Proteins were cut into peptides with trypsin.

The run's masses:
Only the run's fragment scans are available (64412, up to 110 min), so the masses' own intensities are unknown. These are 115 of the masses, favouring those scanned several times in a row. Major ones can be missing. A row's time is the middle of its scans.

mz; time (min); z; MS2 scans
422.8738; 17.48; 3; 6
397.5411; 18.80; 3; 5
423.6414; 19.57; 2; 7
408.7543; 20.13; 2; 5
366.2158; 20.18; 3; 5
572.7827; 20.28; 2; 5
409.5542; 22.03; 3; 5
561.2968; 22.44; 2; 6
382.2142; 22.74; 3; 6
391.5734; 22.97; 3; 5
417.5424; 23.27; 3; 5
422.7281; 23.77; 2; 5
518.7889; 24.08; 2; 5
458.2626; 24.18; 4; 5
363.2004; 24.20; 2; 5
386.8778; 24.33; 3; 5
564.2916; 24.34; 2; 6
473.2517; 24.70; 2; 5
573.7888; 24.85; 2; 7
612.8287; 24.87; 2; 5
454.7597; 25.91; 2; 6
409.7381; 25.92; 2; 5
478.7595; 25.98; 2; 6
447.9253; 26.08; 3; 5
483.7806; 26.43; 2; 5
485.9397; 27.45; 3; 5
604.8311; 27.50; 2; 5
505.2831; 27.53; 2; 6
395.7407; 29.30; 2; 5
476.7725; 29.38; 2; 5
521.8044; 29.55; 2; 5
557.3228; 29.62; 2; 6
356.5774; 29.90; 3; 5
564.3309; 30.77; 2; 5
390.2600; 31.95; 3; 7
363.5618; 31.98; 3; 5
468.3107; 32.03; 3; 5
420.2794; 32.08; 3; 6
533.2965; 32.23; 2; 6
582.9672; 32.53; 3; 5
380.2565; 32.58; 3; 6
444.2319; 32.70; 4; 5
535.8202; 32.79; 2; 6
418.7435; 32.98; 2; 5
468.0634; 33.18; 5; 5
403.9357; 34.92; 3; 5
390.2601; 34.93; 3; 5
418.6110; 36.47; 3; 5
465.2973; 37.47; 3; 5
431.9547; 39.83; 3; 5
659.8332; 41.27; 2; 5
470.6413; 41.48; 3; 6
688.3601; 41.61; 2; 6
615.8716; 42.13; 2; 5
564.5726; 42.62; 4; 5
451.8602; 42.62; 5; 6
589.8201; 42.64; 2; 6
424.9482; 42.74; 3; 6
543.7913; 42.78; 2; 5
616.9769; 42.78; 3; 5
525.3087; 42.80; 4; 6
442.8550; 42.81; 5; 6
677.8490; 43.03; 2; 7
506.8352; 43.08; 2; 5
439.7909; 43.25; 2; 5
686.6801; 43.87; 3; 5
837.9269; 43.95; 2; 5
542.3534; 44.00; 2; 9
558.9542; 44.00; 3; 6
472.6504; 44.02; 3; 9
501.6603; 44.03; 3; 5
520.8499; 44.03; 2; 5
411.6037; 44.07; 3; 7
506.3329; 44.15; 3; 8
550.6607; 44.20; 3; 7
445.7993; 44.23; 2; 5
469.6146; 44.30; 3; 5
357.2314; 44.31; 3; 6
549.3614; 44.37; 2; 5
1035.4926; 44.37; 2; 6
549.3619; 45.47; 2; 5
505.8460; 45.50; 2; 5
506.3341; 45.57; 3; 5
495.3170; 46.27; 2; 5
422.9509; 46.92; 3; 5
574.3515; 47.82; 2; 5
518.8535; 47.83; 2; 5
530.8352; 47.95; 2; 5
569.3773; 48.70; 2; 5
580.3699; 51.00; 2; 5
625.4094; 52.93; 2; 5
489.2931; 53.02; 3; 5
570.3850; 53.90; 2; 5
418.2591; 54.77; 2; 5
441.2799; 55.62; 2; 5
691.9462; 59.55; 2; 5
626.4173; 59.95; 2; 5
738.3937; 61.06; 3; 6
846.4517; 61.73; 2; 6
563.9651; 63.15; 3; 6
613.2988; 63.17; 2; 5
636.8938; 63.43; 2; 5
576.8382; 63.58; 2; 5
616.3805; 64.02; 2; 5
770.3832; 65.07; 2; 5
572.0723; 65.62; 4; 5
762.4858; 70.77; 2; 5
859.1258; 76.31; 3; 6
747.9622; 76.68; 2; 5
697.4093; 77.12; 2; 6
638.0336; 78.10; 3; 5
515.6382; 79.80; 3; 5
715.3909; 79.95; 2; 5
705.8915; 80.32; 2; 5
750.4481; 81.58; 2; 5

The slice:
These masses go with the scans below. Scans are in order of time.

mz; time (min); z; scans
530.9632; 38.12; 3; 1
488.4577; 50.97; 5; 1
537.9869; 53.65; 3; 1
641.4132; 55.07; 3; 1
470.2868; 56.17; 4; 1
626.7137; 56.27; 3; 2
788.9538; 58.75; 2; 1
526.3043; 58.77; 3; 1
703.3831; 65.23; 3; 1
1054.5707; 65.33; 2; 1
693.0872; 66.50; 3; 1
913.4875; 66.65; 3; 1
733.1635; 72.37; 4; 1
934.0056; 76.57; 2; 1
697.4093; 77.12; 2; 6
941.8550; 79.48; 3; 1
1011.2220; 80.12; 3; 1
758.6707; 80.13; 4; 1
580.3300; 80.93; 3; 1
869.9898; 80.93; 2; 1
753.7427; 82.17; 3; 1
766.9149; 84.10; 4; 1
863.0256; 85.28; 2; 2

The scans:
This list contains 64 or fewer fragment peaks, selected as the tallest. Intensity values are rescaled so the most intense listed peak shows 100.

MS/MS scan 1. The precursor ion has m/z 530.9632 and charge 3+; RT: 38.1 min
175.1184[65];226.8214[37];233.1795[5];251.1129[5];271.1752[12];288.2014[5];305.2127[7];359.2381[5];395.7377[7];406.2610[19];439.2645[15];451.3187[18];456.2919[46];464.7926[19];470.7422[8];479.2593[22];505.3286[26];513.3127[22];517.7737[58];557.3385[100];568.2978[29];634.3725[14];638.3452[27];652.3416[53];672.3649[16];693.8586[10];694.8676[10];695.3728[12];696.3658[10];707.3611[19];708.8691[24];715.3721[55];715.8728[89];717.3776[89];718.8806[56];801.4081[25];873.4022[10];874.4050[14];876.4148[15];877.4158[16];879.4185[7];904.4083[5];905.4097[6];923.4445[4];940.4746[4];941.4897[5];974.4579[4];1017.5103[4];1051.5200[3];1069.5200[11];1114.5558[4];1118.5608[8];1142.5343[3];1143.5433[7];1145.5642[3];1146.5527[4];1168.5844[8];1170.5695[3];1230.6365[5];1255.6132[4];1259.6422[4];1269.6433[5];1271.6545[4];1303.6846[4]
Candidate: [TMTpro]-TVEREDTPAIR (near certain)
Peak identities: [(175.12, "y1 +R"), (288.20, "y2 +I"), (359.24, "y3 +A"), (456.29, "y4 +P"), (557.34, "y5 +T"), (672.36, "y6 +D"), (801.41, "y7 +E"), (479.26, "y8++ +R"), (406.26, "b1 +[TMTpro]-T"), (505.33, "b2 +V"), (634.37, "b3 +E"), (395.74, "b4++ +R"), (517.77, "b6++ +ED"), (568.30, "b7++ +T"), (1303.68, "b9 +PA"), (652.34, "b9++"), (271.18, "y2-NH3"), (439.26, "y4-NH3"), (940.47, "y8-NH3"), (470.74, "y8-NH3++"), (1069.52, "y9-NH3"), (1168.58, "y10-NH3"), (1017.51, "b6-NH3"), (1118.56, "b7-NH3"), (305.21, "cleaved tag")]

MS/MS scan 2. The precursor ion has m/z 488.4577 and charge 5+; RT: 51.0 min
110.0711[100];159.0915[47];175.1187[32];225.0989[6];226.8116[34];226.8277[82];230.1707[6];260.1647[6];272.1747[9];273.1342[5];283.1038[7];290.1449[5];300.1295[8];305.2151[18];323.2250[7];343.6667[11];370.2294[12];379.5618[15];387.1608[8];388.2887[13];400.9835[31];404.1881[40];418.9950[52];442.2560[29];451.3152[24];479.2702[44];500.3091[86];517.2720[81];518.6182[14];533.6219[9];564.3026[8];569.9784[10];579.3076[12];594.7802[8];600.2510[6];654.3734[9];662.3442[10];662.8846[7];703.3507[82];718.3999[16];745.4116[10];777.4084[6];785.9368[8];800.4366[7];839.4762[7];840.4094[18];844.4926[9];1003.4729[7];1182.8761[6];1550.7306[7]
Candidate: [TMTpro]-FK[TMTpro]DHNGQYHWINDR (near certain)
Peak identities: [(175.12, "y1 +R"), (290.14, "y2 +D"), (404.19, "y3 +N"), (517.27, "y4 +I"), (703.35, "y5 +W"), (840.41, "y6 +H"), (1003.47, "y7 +Y"), (594.78, "y9++ +GQ"), (500.31, "b3++ +[TMTpro]-FK[TMTpro]D"), (379.56, "b4+++ +H"), (654.37, "b6++ +NG"), (718.40, "b7++ +Q"), (479.27, "b7+++"), (533.62, "b8+++ +Y"), (579.31, "b9+++ +H"), (387.16, "y3-NH3"), (343.67, "y5-NH3++"), (300.13, "internal NGQ"), (110.07, "Imm-H"), (159.09, "Imm-W"), (305.22, "cleaved tag")]

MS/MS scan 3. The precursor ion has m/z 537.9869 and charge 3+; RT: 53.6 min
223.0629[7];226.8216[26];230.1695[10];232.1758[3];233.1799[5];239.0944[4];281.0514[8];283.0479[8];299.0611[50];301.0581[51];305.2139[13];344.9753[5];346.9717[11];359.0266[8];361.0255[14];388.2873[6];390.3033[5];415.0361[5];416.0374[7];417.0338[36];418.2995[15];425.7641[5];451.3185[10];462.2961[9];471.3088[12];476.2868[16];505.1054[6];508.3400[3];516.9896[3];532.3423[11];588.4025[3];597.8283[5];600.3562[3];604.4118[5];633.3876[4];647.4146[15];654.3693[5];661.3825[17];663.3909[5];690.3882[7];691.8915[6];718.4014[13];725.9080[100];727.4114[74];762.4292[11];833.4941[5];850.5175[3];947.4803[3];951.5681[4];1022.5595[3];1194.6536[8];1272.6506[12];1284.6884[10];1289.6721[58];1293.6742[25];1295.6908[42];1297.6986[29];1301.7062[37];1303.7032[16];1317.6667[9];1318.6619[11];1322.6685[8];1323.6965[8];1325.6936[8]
Candidate: [TMTpro]-LNETWGK[TMTpro]R (very likely)
Peak identities: [(850.52, "y4"), (425.76, "y4++"), (951.57, "y5 +T"), (476.29, "y5++"), (1194.65, "y7 +NE"), (597.83, "y7++"), (418.30, "b1 +[TMTpro]-L"), (532.34, "b2 +N"), (661.38, "b3 +E"), (762.43, "b4 +T"), (647.41, "y3-NH3"), (833.49, "y4-NH3"), (390.30, "a1"), (633.39, "a3"), (305.21, "cleaved tag")]

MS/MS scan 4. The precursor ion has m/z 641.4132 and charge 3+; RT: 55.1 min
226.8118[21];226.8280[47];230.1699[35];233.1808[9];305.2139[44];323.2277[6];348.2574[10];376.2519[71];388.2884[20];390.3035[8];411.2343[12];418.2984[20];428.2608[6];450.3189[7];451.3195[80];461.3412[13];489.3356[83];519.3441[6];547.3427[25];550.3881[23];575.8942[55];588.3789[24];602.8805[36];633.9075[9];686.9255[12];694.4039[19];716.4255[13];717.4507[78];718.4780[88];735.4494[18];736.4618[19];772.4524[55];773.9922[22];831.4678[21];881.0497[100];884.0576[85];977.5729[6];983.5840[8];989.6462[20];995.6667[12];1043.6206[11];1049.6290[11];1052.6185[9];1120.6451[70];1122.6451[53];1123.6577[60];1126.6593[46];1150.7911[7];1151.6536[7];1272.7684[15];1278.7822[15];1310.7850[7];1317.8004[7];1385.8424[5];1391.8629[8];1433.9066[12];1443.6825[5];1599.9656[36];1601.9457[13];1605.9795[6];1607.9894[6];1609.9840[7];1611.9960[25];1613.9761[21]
Candidate: [TMTpro]-ALPADK[TMTpro]PAVK[TMTpro] (near certain)
Peak identities: [(451.32, "y1 +K[TMTpro]"), (550.39, "y2 +V"), (718.48, "y4 +PA"), (575.89, "y5++ +K[TMTpro]"), (1433.91, "y8 +PAD"), (717.45, "y8++"), (773.99, "y9++ +L"), (376.25, "b1 +[TMTpro]-A"), (489.34, "b2 +L"), (772.45, "b5 +PAD"), (602.88, "b6++ +K[TMTpro]"), (686.93, "b8++ +PA"), (736.46, "b9++ +V"), (348.26, "a1"), (461.34, "a2"), (716.43, "internal PADK[TMTpro]"), (305.21, "cleaved tag")]

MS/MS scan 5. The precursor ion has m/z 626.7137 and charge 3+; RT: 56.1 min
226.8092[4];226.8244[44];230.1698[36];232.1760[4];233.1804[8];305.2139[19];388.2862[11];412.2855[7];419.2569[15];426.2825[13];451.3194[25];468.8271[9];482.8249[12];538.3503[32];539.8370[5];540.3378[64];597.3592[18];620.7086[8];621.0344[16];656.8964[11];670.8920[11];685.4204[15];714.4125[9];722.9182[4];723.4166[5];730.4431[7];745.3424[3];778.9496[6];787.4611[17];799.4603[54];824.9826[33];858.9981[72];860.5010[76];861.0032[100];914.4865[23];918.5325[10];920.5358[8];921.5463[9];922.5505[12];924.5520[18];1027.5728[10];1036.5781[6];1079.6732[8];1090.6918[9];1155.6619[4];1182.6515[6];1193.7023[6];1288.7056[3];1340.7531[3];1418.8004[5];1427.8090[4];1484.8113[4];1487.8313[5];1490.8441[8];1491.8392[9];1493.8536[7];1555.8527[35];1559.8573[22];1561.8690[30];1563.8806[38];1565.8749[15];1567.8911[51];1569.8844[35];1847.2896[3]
Candidate: [TMTpro]-NK[TMTpro]LDNFSK[TMTpro] (near certain)
Peak identities: [(451.32, "y1 +K[TMTpro]"), (538.35, "y2 +S"), (685.42, "y3 +F"), (799.46, "y4 +N"), (914.49, "y5 +D"), (1027.57, "y6 +L"), (730.44, "y7++ +K[TMTpro]"), (419.26, "b1 +[TMTpro]-N"), (426.28, "b2++ +K[TMTpro]"), (482.82, "b3++ +L"), (1079.67, "b4 +D"), (540.34, "b4++"), (1193.70, "b5 +N"), (597.36, "b5++"), (670.89, "b6++ +F"), (1427.81, "b7 +S"), (714.41, "b7++"), (620.71, "precursor-H2O+++"), (621.03, "precursor-NH3+++"), (305.21, "cleaved tag")]

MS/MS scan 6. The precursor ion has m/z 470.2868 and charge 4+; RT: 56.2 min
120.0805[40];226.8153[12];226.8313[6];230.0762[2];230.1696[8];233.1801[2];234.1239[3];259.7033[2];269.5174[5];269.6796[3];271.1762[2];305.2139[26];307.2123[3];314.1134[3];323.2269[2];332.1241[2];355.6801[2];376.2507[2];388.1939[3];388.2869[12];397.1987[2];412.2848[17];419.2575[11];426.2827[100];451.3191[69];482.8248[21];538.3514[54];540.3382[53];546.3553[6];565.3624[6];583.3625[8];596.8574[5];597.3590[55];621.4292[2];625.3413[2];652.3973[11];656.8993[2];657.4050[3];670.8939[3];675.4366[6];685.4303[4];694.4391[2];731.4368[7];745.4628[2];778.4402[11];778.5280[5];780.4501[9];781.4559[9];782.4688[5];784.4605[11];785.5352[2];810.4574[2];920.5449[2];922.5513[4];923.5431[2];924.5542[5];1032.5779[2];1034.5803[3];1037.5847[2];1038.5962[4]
Same neutral mass as scan 5, in a different charge state and at about the same time. Recurring here: that scan's b1, b2++, b3++, b4++, b5++, b6++, y1 and y2.
Candidate: [TMTpro]-NK[TMTpro]LDNFSK[TMTpro] (near certain)
Peak identities: [(451.32, "y1 +K[TMTpro]"), (538.35, "y2 +S"), (269.68, "y2++"), (419.26, "b1 +[TMTpro]-N"), (426.28, "b2++ +K[TMTpro]"), (482.82, "b3++ +L"), (540.34, "b4++ +D"), (597.36, "b5++ +N"), (670.89, "b6++ +F"), (781.46, "y4-H2O"), (230.08, "internal DN"), (120.08, "Imm-F"), (305.21, "cleaved tag")]

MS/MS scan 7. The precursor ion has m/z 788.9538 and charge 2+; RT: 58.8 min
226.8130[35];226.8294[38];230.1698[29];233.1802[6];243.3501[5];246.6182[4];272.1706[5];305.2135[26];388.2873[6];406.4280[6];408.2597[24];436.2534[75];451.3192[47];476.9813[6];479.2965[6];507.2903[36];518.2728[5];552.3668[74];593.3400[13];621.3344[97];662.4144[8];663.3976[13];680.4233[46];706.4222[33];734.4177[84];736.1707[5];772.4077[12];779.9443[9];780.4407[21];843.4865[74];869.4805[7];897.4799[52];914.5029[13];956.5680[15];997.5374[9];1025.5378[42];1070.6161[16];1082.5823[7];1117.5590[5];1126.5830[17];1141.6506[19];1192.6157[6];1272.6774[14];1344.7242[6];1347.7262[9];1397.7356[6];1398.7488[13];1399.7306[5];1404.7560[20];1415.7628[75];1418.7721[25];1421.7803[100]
Candidate: [TMTpro]-MANIYQTK[TMTpro] (near certain)
Peak identities: [(451.32, "y1 +K[TMTpro]"), (552.37, "y2 +T"), (680.42, "y3 +Q"), (843.49, "y4 +Y"), (956.57, "y5 +I"), (1070.62, "y6 +N"), (1141.65, "y7 +A"), (436.25, "b1 +[TMTpro]-M"), (507.29, "b2 +A"), (621.33, "b3 +N"), (734.42, "b4 +I"), (897.48, "b5 +Y"), (1025.54, "b6 +Q"), (1126.58, "b7 +T"), (662.41, "y3-H2O"), (663.40, "y3-NH3"), (408.26, "a1"), (479.30, "a2"), (593.34, "a3"), (706.42, "a4"), (869.48, "a5"), (997.54, "a6"), (779.94, "precursor-H2O++"), (780.44, "precursor-NH3++"), (305.21, "cleaved tag")]

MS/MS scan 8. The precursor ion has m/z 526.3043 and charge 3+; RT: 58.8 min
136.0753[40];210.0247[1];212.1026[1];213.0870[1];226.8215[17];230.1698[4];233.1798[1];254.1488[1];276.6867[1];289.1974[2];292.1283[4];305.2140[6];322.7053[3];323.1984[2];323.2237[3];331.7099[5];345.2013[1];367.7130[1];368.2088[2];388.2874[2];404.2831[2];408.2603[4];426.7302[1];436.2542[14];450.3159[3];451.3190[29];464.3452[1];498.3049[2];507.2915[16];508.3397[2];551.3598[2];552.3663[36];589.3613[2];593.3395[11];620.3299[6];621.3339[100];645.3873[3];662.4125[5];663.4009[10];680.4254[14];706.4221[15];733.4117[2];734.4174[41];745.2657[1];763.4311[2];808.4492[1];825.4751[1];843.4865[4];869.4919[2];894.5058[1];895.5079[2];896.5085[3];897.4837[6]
The same neutral mass as scan 7, at another charge and at about the same time. The peaks in common include scan 7's b2, b3, b4, b5, y1, y2, y3 and y4.
Candidate: [TMTpro]-MANIYQTK[TMTpro] (near certain)
Peak identities: [(451.32, "y1 +K[TMTpro]"), (552.37, "y2 +T"), (276.69, "y2++"), (680.43, "y3 +Q"), (843.49, "y4 +Y"), (436.25, "b1 +[TMTpro]-M"), (507.29, "b2 +A"), (621.33, "b3 +N"), (734.42, "b4 +I"), (897.48, "b5 +Y"), (662.41, "y3-H2O"), (663.40, "y3-NH3"), (331.71, "y3-H2O++"), (825.48, "y4-H2O"), (408.26, "a1"), (593.34, "a3"), (706.42, "a4"), (869.49, "a5"), (292.13, "internal YQ"), (136.08, "Imm-Y"), (305.21, "cleaved tag")]

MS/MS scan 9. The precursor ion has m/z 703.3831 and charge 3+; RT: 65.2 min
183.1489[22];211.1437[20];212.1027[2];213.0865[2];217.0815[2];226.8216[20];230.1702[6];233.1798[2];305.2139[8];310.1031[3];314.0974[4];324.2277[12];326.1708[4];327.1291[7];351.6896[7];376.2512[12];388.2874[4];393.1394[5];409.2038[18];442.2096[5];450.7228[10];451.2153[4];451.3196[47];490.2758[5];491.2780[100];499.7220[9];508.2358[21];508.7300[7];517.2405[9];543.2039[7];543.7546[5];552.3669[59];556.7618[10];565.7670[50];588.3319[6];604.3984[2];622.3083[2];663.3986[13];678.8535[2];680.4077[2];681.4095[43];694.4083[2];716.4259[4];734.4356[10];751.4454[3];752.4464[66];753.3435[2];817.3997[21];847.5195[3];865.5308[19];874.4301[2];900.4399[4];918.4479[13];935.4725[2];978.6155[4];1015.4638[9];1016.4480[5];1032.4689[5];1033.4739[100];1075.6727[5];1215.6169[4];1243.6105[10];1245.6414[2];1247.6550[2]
Candidate: [TMTpro]-ADPNDTDPLLAETK[TMTpro] (near certain)
Peak identities: [(451.32, "y1 +K[TMTpro]"), (552.37, "y2 +T"), (681.41, "y3 +E"), (752.45, "y4 +A"), (865.53, "y5 +L"), (978.62, "y6 +L"), (1075.67, "y7 +P"), (376.25, "b1 +[TMTpro]-A"), (491.28, "b2 +D"), (588.33, "b3 +P"), (817.40, "b5 +ND"), (918.45, "b6 +T"), (1033.47, "b7 +D"), (1243.61, "b9 +PL"), (663.40, "y3-H2O"), (734.44, "y4-H2O"), (847.52, "y5-H2O"), (900.44, "b6-H2O"), (1015.46, "b7-H2O"), (1016.45, "b7-NH3"), (1215.62, "a9"), (183.15, "internal PL-CO"), (211.14, "internal PL"), (212.10, "internal PN"), (213.09, "internal DP"), (217.08, "internal DT"), (324.23, "internal PLL"), (326.17, "internal DPL"), (327.13, "internal DPN"), (543.20, "internal PNDTD"), (305.21, "cleaved tag")]

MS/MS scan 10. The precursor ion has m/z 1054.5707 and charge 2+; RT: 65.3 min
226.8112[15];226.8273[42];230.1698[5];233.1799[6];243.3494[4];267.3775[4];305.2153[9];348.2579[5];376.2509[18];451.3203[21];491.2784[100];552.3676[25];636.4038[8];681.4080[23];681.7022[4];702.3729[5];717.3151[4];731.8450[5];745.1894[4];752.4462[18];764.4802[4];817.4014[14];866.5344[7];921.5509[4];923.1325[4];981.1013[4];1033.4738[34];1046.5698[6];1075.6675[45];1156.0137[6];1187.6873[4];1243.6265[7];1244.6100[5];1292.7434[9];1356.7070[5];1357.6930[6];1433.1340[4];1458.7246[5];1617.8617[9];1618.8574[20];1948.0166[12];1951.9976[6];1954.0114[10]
Same neutral mass as scan 9, in a different charge state and at about the same time. The peaks in common include that scan's b2, b5, b7, y1, y2, y3, y4 and y7.
Candidate: [TMTpro]-ADPNDTDPLLAETK[TMTpro] (near certain)
Peak identities: [(451.32, "y1 +K[TMTpro]"), (552.37, "y2 +T"), (681.41, "y3 +E"), (752.45, "y4 +A"), (1075.67, "y7 +PLL"), (1617.86, "y12"), (376.25, "b1 +[TMTpro]-A"), (491.28, "b2 +D"), (702.37, "b4 +PN"), (817.40, "b5 +D"), (1033.47, "b7 +TD"), (1356.71, "b10 +PLL"), (348.26, "a1"), (305.22, "cleaved tag")]

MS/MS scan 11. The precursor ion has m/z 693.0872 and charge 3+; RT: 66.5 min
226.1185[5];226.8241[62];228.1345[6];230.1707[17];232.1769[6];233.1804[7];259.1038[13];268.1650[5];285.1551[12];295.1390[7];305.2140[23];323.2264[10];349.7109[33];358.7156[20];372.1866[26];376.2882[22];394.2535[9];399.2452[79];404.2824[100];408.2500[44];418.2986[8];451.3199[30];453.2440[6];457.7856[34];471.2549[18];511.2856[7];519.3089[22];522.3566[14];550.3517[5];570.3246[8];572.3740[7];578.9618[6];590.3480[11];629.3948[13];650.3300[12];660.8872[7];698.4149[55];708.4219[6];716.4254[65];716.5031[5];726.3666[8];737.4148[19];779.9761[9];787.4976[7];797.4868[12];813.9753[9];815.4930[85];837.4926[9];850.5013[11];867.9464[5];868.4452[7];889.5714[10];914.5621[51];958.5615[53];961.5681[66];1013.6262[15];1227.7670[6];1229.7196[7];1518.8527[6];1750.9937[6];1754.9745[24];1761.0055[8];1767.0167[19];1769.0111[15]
Candidate: [TMTpro]-VDAFIQSEK[TMTpro]K[TMTpro] (near certain)
Peak identities: [(451.32, "y1 +K[TMTpro]"), (550.35, "y4++ +SEK[TMTpro]"), (1227.77, "y5 +Q"), (779.98, "y8++ +AFI"), (837.49, "y9++ +D"), (404.28, "b1 +[TMTpro]-V"), (519.31, "b2 +D"), (590.35, "b3 +A"), (737.41, "b4 +F"), (850.50, "b5 +I"), (813.98, "b9++"), (376.29, "a1"), (305.21, "cleaved tag")]

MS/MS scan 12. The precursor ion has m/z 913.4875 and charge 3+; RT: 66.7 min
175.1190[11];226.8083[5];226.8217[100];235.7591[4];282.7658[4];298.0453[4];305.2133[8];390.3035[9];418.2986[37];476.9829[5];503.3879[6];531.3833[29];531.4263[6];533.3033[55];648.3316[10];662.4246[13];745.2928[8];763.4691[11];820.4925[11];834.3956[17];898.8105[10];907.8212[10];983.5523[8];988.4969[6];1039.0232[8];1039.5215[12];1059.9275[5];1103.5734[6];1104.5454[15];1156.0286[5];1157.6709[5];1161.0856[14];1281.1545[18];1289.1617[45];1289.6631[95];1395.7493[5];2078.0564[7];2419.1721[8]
Candidate: [TMTpro]-LIMTGYGTTTEK[TMTpro]GEDSGTLR (near certain)
Peak identities: [(175.12, "y1 +R"), (533.30, "y5"), (648.33, "y6 +D"), (834.40, "y8 +GE"), (1395.75, "y10 +EK[TMTpro]"), (988.50, "y16++"), (1039.02, "y17++ +T"), (1104.55, "y18++ +M"), (1161.09, "y19++ +I"), (418.30, "b1 +[TMTpro]-L"), (531.38, "b2 +I"), (662.42, "b3 +M"), (763.47, "b4 +T"), (820.49, "b5 +G"), (983.55, "b6 +Y"), (1103.57, "b15++"), (390.30, "a1"), (503.39, "a2"), (907.82, "precursor-NH3+++"), (305.21, "cleaved tag"), (1039.52, "y17++ M+1")]

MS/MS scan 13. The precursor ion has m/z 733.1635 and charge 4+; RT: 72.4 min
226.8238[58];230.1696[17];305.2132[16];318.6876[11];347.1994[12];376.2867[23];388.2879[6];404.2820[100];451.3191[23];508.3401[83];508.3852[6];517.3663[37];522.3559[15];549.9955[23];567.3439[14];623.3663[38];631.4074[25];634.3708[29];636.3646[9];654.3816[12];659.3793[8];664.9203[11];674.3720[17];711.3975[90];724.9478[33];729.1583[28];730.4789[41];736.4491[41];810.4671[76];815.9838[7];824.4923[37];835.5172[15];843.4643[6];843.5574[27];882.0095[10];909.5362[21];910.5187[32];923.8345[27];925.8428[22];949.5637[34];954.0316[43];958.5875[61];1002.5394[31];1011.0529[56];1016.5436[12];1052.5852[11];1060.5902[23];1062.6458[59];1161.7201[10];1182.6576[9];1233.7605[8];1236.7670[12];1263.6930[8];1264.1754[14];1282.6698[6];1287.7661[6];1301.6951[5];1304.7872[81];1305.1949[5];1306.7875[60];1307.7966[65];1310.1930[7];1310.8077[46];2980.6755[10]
Candidate: [TMTpro]-VYSGVVNSGDTVLNSVK[TMTpro]AARER (very likely)
Peak identities: [(824.49, "y12++"), (550.00, "y12+++"), (882.01, "y13++ +D"), (910.52, "y14++ +G"), (954.03, "y15++ +S"), (636.36, "y15+++"), (1011.05, "y16++ +N"), (674.37, "y16+++"), (1060.59, "y17++ +V"), (1263.69, "y21++"), (404.28, "b1 +[TMTpro]-V"), (567.34, "b2 +Y"), (654.38, "b3 +S"), (711.40, "b4 +G"), (810.47, "b5 +V"), (909.54, "b6 +V"), (1282.67, "b10"), (659.38, "y9-NH3++"), (815.98, "y12-NH3++"), (1002.54, "y16-NH3++"), (376.29, "a1"), (305.21, "cleaved tag")]

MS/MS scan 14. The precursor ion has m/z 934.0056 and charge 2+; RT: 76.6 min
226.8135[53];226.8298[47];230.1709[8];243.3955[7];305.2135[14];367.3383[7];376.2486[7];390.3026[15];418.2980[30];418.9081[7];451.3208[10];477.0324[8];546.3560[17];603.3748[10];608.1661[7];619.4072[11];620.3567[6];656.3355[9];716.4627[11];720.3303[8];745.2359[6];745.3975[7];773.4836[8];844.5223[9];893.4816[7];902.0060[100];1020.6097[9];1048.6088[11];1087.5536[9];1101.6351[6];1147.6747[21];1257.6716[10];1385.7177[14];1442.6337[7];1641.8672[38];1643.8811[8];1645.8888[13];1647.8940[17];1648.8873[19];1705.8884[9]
Candidate: [TMTpro]-IQGLGAGFVPSVM[Oxidation]DR (near certain)
Peak identities: [(720.33, "y6"), (418.30, "b1 +[TMTpro]-I"), (546.36, "b2 +Q"), (603.37, "b3 +G"), (716.46, "b4 +L"), (773.48, "b5 +G"), (844.52, "b6 +A"), (1048.61, "b8 +GF"), (1147.67, "b9 +V"), (656.34, "y6-CH4SO"), (1087.55, "y11-CH4SO"), (1385.72, "y14-CH4SO"), (390.30, "a1"), (1020.61, "a8"), (902.01, "precursor-CH4SO++"), (305.21, "cleaved tag")]

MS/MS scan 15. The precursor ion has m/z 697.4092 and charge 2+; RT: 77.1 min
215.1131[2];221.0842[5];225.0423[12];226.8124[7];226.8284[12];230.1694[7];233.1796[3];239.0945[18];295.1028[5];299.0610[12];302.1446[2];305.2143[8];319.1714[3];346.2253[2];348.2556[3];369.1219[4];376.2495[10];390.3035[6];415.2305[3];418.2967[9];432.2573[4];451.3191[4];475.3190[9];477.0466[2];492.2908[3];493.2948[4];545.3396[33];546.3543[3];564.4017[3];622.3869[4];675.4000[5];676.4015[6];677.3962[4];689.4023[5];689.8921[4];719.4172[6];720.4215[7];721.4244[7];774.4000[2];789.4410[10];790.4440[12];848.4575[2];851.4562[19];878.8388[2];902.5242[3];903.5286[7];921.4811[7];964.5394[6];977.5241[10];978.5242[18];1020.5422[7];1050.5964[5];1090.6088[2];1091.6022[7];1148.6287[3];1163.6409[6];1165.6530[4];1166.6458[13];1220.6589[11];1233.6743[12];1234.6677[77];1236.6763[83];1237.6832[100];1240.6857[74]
Candidate: [TMTpro]-LGAENIFLGR (very likely)
Peak identities: [(492.29, "y4"), (719.42, "y6 +NI"), (848.46, "y7 +E"), (418.30, "b1 +[TMTpro]-L"), (475.32, "b2 +G"), (546.35, "b3 +A"), (675.40, "b4 +E"), (789.44, "b5 +N"), (902.52, "b6 +I"), (215.11, "y2-NH3"), (390.30, "a1"), (305.21, "cleaved tag")]

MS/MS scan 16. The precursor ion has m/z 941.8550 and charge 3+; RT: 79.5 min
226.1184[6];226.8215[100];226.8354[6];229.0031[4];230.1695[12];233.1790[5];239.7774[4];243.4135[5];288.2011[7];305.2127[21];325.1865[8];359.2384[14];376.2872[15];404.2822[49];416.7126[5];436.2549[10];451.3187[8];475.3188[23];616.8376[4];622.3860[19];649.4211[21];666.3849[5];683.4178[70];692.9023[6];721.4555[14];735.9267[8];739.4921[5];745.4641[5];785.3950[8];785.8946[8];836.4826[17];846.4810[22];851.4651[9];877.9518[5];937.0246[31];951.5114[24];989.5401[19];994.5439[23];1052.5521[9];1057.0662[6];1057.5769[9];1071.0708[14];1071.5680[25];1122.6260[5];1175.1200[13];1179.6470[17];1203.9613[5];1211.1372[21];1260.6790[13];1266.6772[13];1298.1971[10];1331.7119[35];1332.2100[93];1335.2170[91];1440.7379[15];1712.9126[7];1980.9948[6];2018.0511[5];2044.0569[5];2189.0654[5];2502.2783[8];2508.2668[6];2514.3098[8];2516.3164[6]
Candidate: [TMTpro]-VAFVDDK[TMTpro]SSSGYLYPQVALR (near certain)
Peak identities: [(288.20, "y2 +LR"), (359.24, "y3 +A"), (683.42, "y6 +PQV"), (846.48, "y7 +Y"), (1122.63, "y9 +YL"), (1179.65, "y10 +G"), (1266.68, "y11 +S"), (1440.74, "y13 +SS"), (937.02, "y14++ +K[TMTpro]"), (994.54, "y15++ +D"), (1175.12, "y18++ +FVD"), (404.28, "b1 +[TMTpro]-V"), (475.32, "b2 +A"), (622.39, "b3 +F"), (721.46, "b4 +V"), (836.48, "b5 +D"), (951.51, "b6 +D"), (735.93, "b8++ +K[TMTpro]S"), (851.47, "b11++ +SSG"), (989.54, "b13++ +YL"), (1071.07, "b14++ +Y"), (666.38, "y6-NH3"), (376.29, "a1"), (226.12, "internal PQ"), (325.19, "internal PQV"), (305.21, "cleaved tag"), (1071.57, "b14++ M+1")]

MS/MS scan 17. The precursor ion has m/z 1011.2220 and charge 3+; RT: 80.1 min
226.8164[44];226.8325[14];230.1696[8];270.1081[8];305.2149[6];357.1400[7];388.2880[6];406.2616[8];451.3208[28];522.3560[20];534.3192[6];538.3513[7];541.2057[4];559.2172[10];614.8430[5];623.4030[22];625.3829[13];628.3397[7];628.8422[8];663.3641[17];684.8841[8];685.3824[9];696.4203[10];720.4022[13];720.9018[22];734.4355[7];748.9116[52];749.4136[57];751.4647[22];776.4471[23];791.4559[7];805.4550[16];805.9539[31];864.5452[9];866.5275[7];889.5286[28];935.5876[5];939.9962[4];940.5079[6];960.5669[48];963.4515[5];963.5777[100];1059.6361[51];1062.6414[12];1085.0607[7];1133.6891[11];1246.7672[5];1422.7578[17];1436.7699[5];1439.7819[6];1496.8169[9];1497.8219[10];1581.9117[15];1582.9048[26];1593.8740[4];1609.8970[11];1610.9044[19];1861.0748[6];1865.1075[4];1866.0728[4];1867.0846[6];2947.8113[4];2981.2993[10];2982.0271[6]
Candidate: [TMTpro]-TGRPTYQFLAGIPGDSMAIQTAK[TMTpro] (near certain)
Peak identities: [(451.32, "y1 +K[TMTpro]"), (522.36, "y2 +A"), (623.40, "y3 +T"), (751.46, "y4 +Q"), (864.55, "y5 +I"), (935.59, "y6 +A"), (1422.76, "y11"), (406.26, "b1 +[TMTpro]-T"), (628.34, "b8++"), (684.88, "b9++ +L"), (1439.78, "b10 +A"), (720.40, "b10++"), (1496.82, "b11 +G"), (748.91, "b11++"), (1609.90, "b12 +I"), (805.46, "b12++"), (940.00, "b15++ +PGD"), (734.44, "y4-NH3"), (1581.91, "a12"), (270.11, "internal PGD"), (357.14, "internal PGDS"), (559.22, "internal PGDSMA"), (305.21, "cleaved tag"), (628.84, "b8++ M+1"), (685.38, "b9++ M+1"), (720.90, "b10++ M+1"), (749.41, "b11++ M+1"), (805.95, "b12++ M+1"), (1497.82, "b11 M+1"), (1582.90, "a12 M+1"), (1610.90, "b12 M+1")]

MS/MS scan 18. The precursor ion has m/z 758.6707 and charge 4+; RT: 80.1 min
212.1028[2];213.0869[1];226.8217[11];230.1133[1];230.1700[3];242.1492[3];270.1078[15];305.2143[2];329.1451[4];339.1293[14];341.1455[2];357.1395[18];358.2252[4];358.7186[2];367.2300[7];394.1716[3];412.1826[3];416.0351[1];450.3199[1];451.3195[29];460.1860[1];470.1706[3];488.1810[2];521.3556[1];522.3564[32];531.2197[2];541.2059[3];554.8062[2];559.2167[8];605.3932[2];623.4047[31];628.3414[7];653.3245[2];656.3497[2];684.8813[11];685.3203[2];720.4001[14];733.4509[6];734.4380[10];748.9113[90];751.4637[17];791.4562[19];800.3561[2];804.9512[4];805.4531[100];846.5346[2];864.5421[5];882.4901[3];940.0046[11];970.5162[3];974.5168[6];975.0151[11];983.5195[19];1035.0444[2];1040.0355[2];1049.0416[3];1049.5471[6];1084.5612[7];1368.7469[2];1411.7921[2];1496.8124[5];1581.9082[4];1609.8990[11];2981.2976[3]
The same neutral mass as scan 17, in a different charge state and at about the same time. Shared peaks include scan 17's b12, b12++, b15++, y1, y2, y3, y4 and y5.
Candidate: [TMTpro]-TGRPTYQFLAGIPGDSMAIQTAK[TMTpro] (near certain)
Peak identities: [(451.32, "y1 +K[TMTpro]"), (522.36, "y2 +A"), (623.40, "y3 +T"), (751.46, "y4 +Q"), (864.54, "y5 +I"), (358.72, "b4++"), (554.81, "b7++ +TYQ"), (628.34, "b8++ +F"), (1368.75, "b9 +L"), (684.88, "b9++"), (720.40, "b10++ +A"), (1496.81, "b11 +G"), (748.91, "b11++"), (1609.90, "b12 +I"), (805.45, "b12++"), (882.49, "b14++ +PG"), (940.00, "b15++ +D"), (983.52, "b16++ +S"), (1049.04, "b17++ +M"), (1084.56, "b18++ +A"), (605.39, "y3-H2O"), (733.45, "y4-H2O"), (734.44, "y4-NH3"), (367.23, "y4-H2O++"), (846.53, "y5-H2O"), (974.52, "b16-H2O++"), (975.02, "b16-NH3++"), (1040.04, "b17-H2O++"), (1581.91, "a12"), (212.10, "internal QT-H2O"), (230.11, "internal QT"), (242.15, "internal IQ"), (270.11, "internal PGD"), (357.14, "internal PGDS"), (488.18, "internal PGDSM"), (559.22, "internal PGDSMA"), (305.21, "cleaved tag"), (1049.55, "b17++ M+1")]

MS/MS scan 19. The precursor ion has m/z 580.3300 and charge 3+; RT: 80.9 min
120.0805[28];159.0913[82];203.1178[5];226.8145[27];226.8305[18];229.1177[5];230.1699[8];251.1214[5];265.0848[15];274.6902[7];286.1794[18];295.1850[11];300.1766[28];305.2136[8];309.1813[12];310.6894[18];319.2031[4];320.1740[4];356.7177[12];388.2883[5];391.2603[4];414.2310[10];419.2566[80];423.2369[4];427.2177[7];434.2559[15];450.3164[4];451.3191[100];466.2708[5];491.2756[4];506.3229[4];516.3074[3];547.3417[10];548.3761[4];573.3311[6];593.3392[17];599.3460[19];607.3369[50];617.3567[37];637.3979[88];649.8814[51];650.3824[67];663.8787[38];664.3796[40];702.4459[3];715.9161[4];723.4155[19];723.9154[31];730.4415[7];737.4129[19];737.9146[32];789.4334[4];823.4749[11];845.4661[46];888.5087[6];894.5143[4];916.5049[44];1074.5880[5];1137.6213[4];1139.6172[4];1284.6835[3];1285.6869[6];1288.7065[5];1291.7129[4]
Candidate: [TMTpro]-NPTIDAWWK[TMTpro] (near certain)
Peak identities: [(451.32, "y1 +K[TMTpro]"), (637.40, "y2 +W"), (319.20, "y2++"), (823.47, "y3 +W"), (894.51, "y4 +A"), (419.26, "b1 +[TMTpro]-N"), (516.31, "b2 +P"), (617.36, "b3 +T"), (730.44, "b4 +I"), (845.47, "b5 +D"), (916.50, "b6 +A"), (310.69, "y2-NH3++"), (599.35, "b3-H2O"), (391.26, "a1"), (702.45, "a4"), (888.51, "a6"), (229.12, "internal ID"), (427.22, "internal PTID"), (159.09, "Imm-W"), (305.21, "cleaved tag")]

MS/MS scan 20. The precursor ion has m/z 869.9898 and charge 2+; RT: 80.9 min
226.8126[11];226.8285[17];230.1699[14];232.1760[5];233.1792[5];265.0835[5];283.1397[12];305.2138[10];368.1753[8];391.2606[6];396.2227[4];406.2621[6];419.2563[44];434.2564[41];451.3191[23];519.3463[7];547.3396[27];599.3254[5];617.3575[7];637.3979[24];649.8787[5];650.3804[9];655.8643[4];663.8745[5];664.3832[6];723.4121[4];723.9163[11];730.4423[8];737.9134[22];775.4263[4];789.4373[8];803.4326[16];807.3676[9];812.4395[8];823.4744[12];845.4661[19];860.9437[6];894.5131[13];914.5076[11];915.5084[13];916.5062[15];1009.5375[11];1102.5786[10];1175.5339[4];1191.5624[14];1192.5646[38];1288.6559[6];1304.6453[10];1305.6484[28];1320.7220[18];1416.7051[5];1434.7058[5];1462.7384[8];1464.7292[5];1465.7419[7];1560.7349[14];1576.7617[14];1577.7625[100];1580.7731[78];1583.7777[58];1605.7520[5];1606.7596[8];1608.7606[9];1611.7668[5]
Same neutral mass as scan 19, in a different charge state and at about the same time. The peaks in common include scan 19's b3, b4, b5, b6, y1, y2, y3 and y4.
Candidate: [TMTpro]-NPTIDAWWK[TMTpro] (near certain)
Peak identities: [(451.32, "y1 +K[TMTpro]"), (637.40, "y2 +W"), (823.47, "y3 +W"), (894.51, "y4 +A"), (1009.54, "y5 +D"), (1320.72, "y8 +PTI"), (419.26, "b1 +[TMTpro]-N"), (617.36, "b3 +PT"), (730.44, "b4 +I"), (845.47, "b5 +D"), (916.51, "b6 +A"), (1102.58, "b7 +W"), (1288.66, "b8 +W"), (391.26, "a1"), (305.21, "cleaved tag")]

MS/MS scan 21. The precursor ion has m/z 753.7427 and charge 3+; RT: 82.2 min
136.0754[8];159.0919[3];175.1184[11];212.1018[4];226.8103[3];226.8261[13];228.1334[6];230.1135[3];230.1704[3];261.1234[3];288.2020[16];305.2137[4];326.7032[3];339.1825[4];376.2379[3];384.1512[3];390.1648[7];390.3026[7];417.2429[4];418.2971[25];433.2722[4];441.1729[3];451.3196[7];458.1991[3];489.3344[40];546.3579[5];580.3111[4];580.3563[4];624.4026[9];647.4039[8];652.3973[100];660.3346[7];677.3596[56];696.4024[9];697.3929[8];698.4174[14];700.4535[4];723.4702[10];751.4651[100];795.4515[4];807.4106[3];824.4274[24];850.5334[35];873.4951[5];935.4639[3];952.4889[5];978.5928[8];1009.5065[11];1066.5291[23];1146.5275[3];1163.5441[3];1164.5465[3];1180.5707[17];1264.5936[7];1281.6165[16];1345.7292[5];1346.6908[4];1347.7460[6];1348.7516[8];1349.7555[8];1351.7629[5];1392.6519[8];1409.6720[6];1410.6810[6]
Candidate: [TMTpro]-IAYVVQTNGGQFPYELR (near certain)
Peak identities: [(175.12, "y1 +R"), (288.20, "y2 +L"), (417.24, "y3 +E"), (580.31, "y4 +Y"), (677.36, "y5 +P"), (339.18, "y5++"), (824.43, "y6 +F"), (952.49, "y7 +Q"), (1009.51, "y8 +G"), (1066.53, "y9 +G"), (1180.57, "y10 +N"), (1281.62, "y11 +T"), (1409.67, "y12 +Q"), (418.30, "b1 +[TMTpro]-I"), (489.33, "b2 +A"), (652.40, "b3 +Y"), (751.47, "b4 +V"), (850.53, "b5 +V"), (978.59, "b6 +Q"), (660.33, "y5-NH3"), (935.46, "y7-NH3"), (1163.54, "y10-NH3"), (1264.59, "y11-NH3"), (1392.65, "y12-NH3"), (390.30, "a1"), (624.40, "a3"), (723.47, "a4"), (212.10, "internal QT-H2O"), (228.13, "internal VQ"), (230.11, "internal QT"), (261.12, "internal PY"), (390.16, "internal PYE"), (136.08, "Imm-Y"), (305.21, "cleaved tag"), (1164.55, "y10-NH3 M+1"), (1410.68, "y12 M+1")]

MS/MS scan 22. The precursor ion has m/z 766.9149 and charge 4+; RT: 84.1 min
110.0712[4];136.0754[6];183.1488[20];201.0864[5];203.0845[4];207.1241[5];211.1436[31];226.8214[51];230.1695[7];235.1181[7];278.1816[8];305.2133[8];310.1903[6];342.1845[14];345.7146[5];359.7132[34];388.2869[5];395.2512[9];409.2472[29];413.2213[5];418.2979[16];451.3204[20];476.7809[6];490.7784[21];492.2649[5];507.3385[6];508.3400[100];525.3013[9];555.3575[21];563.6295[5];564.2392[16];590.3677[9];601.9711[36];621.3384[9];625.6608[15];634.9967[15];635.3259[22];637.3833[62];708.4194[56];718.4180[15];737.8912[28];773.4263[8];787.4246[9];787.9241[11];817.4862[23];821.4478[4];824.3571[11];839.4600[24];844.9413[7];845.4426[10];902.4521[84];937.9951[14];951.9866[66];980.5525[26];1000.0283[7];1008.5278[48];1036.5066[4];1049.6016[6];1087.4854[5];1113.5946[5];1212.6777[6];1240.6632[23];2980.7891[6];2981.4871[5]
Candidate: [TMTpro]-LHYVYPYPHVDDVIPLMAEGK[TMTpro] (near certain)
Peak identities: [(451.32, "y1 +K[TMTpro]"), (508.34, "y2 +G"), (637.38, "y3 +E"), (708.42, "y4 +A"), (839.46, "y5 +M"), (1049.60, "y7 +PL"), (525.30, "y7++"), (418.30, "b1 +[TMTpro]-L"), (555.36, "b2 +H"), (278.18, "b2++"), (718.42, "b3 +Y"), (359.71, "b3++"), (817.49, "b4 +V"), (409.25, "b4++"), (980.55, "b5 +Y"), (490.78, "b5++"), (1240.66, "b7 +PY"), (737.89, "b9++ +PH"), (492.26, "b9+++"), (787.42, "b10++ +V"), (844.94, "b11++ +D"), (563.63, "b11+++"), (902.45, "b12++ +D"), (601.97, "b12+++"), (951.99, "b13++ +V"), (635.00, "b13+++"), (1008.53, "b14++ +I"), (1113.59, "b16++ +PL"), (310.19, "y3-H2O++"), (821.45, "y5-H2O"), (1212.68, "a7"), (183.15, "internal IP-CO"), (201.09, "internal AE"), (203.08, "internal MA"), (207.12, "internal PH-CO"), (211.14, "internal IP"), (235.12, "internal PH"), (342.18, "internal PLM"), (413.22, "internal PLMA"), (564.24, "internal PHVDD"), (110.07, "Imm-H"), (136.08, "Imm-Y"), (305.21, "cleaved tag"), (635.33, "b13+++ M+1"), (787.92, "b10++ M+1"), (845.44, "b11++ M+1")]

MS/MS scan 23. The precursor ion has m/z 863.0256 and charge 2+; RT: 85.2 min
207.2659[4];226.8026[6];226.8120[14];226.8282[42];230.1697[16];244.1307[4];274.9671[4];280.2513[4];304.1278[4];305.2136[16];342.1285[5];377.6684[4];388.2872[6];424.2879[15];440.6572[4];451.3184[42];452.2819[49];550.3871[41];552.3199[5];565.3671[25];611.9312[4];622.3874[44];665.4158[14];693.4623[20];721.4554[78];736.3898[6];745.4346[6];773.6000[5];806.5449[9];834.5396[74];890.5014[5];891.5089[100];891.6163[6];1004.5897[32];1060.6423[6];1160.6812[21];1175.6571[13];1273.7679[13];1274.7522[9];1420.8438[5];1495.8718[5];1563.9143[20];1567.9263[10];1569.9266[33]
Candidate: [TMTpro]-FLGVLPEDVK[TMTpro] (near certain)
Peak identities: [(451.32, "y1 +K[TMTpro]"), (550.39, "y2 +V"), (665.42, "y3 +D"), (891.51, "y5 +PE"), (1004.59, "y6 +L"), (1160.68, "y8 +GV"), (1273.77, "y9 +L"), (452.28, "b1 +[TMTpro]-F"), (565.37, "b2 +L"), (622.39, "b3 +G"), (721.46, "b4 +V"), (834.54, "b5 +L"), (1060.64, "b7 +PE"), (1175.66, "b8 +D"), (424.29, "a1"), (693.46, "a4"), (806.54, "a5"), (342.13, "internal PED"), (305.21, "cleaved tag")]

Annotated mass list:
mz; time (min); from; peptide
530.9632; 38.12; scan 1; [TMTpro]-TVEREDTPAIR
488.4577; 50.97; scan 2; [TMTpro]-FK[TMTpro]DHNGQYHWINDR
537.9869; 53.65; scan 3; [TMTpro]-LNETWGK[TMTpro]R
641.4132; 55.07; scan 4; [TMTpro]-ALPADK[TMTpro]PAVK[TMTpro]
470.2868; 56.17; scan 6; [TMTpro]-NK[TMTpro]LDNFSK[TMTpro]
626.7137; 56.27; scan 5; [TMTpro]-NK[TMTpro]LDNFSK[TMTpro]
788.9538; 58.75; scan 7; [TMTpro]-MANIYQTK[TMTpro]
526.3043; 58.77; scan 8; [TMTpro]-MANIYQTK[TMTpro]
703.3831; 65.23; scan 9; [TMTpro]-ADPNDTDPLLAETK[TMTpro]
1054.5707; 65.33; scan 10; [TMTpro]-ADPNDTDPLLAETK[TMTpro]
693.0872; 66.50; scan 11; [TMTpro]-VDAFIQSEK[TMTpro]K[TMTpro]
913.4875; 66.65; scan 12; [TMTpro]-LIMTGYGTTTEK[TMTpro]GEDSGTLR
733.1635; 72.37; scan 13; [TMTpro]-VYSGVVNSGDTVLNSVK[TMTpro]AARER
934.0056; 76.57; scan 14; [TMTpro]-IQGLGAGFVPSVM[Oxidation]DR
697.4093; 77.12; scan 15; [TMTpro]-LGAENIFLGR
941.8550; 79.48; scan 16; [TMTpro]-VAFVDDK[TMTpro]SSSGYLYPQVALR
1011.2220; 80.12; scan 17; [TMTpro]-TGRPTYQFLAGIPGDSMAIQTAK[TMTpro]
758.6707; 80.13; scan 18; [TMTpro]-TGRPTYQFLAGIPGDSMAIQTAK[TMTpro]
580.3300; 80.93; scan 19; [TMTpro]-NPTIDAWWK[TMTpro]
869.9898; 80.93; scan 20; [TMTpro]-NPTIDAWWK[TMTpro]
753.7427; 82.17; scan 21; [TMTpro]-IAYVVQTNGGQFPYELR
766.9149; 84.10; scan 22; [TMTpro]-LHYVYPYPHVDDVIPLMAEGK[TMTpro]
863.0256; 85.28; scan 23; [TMTpro]-FLGVLPEDVK[TMTpro]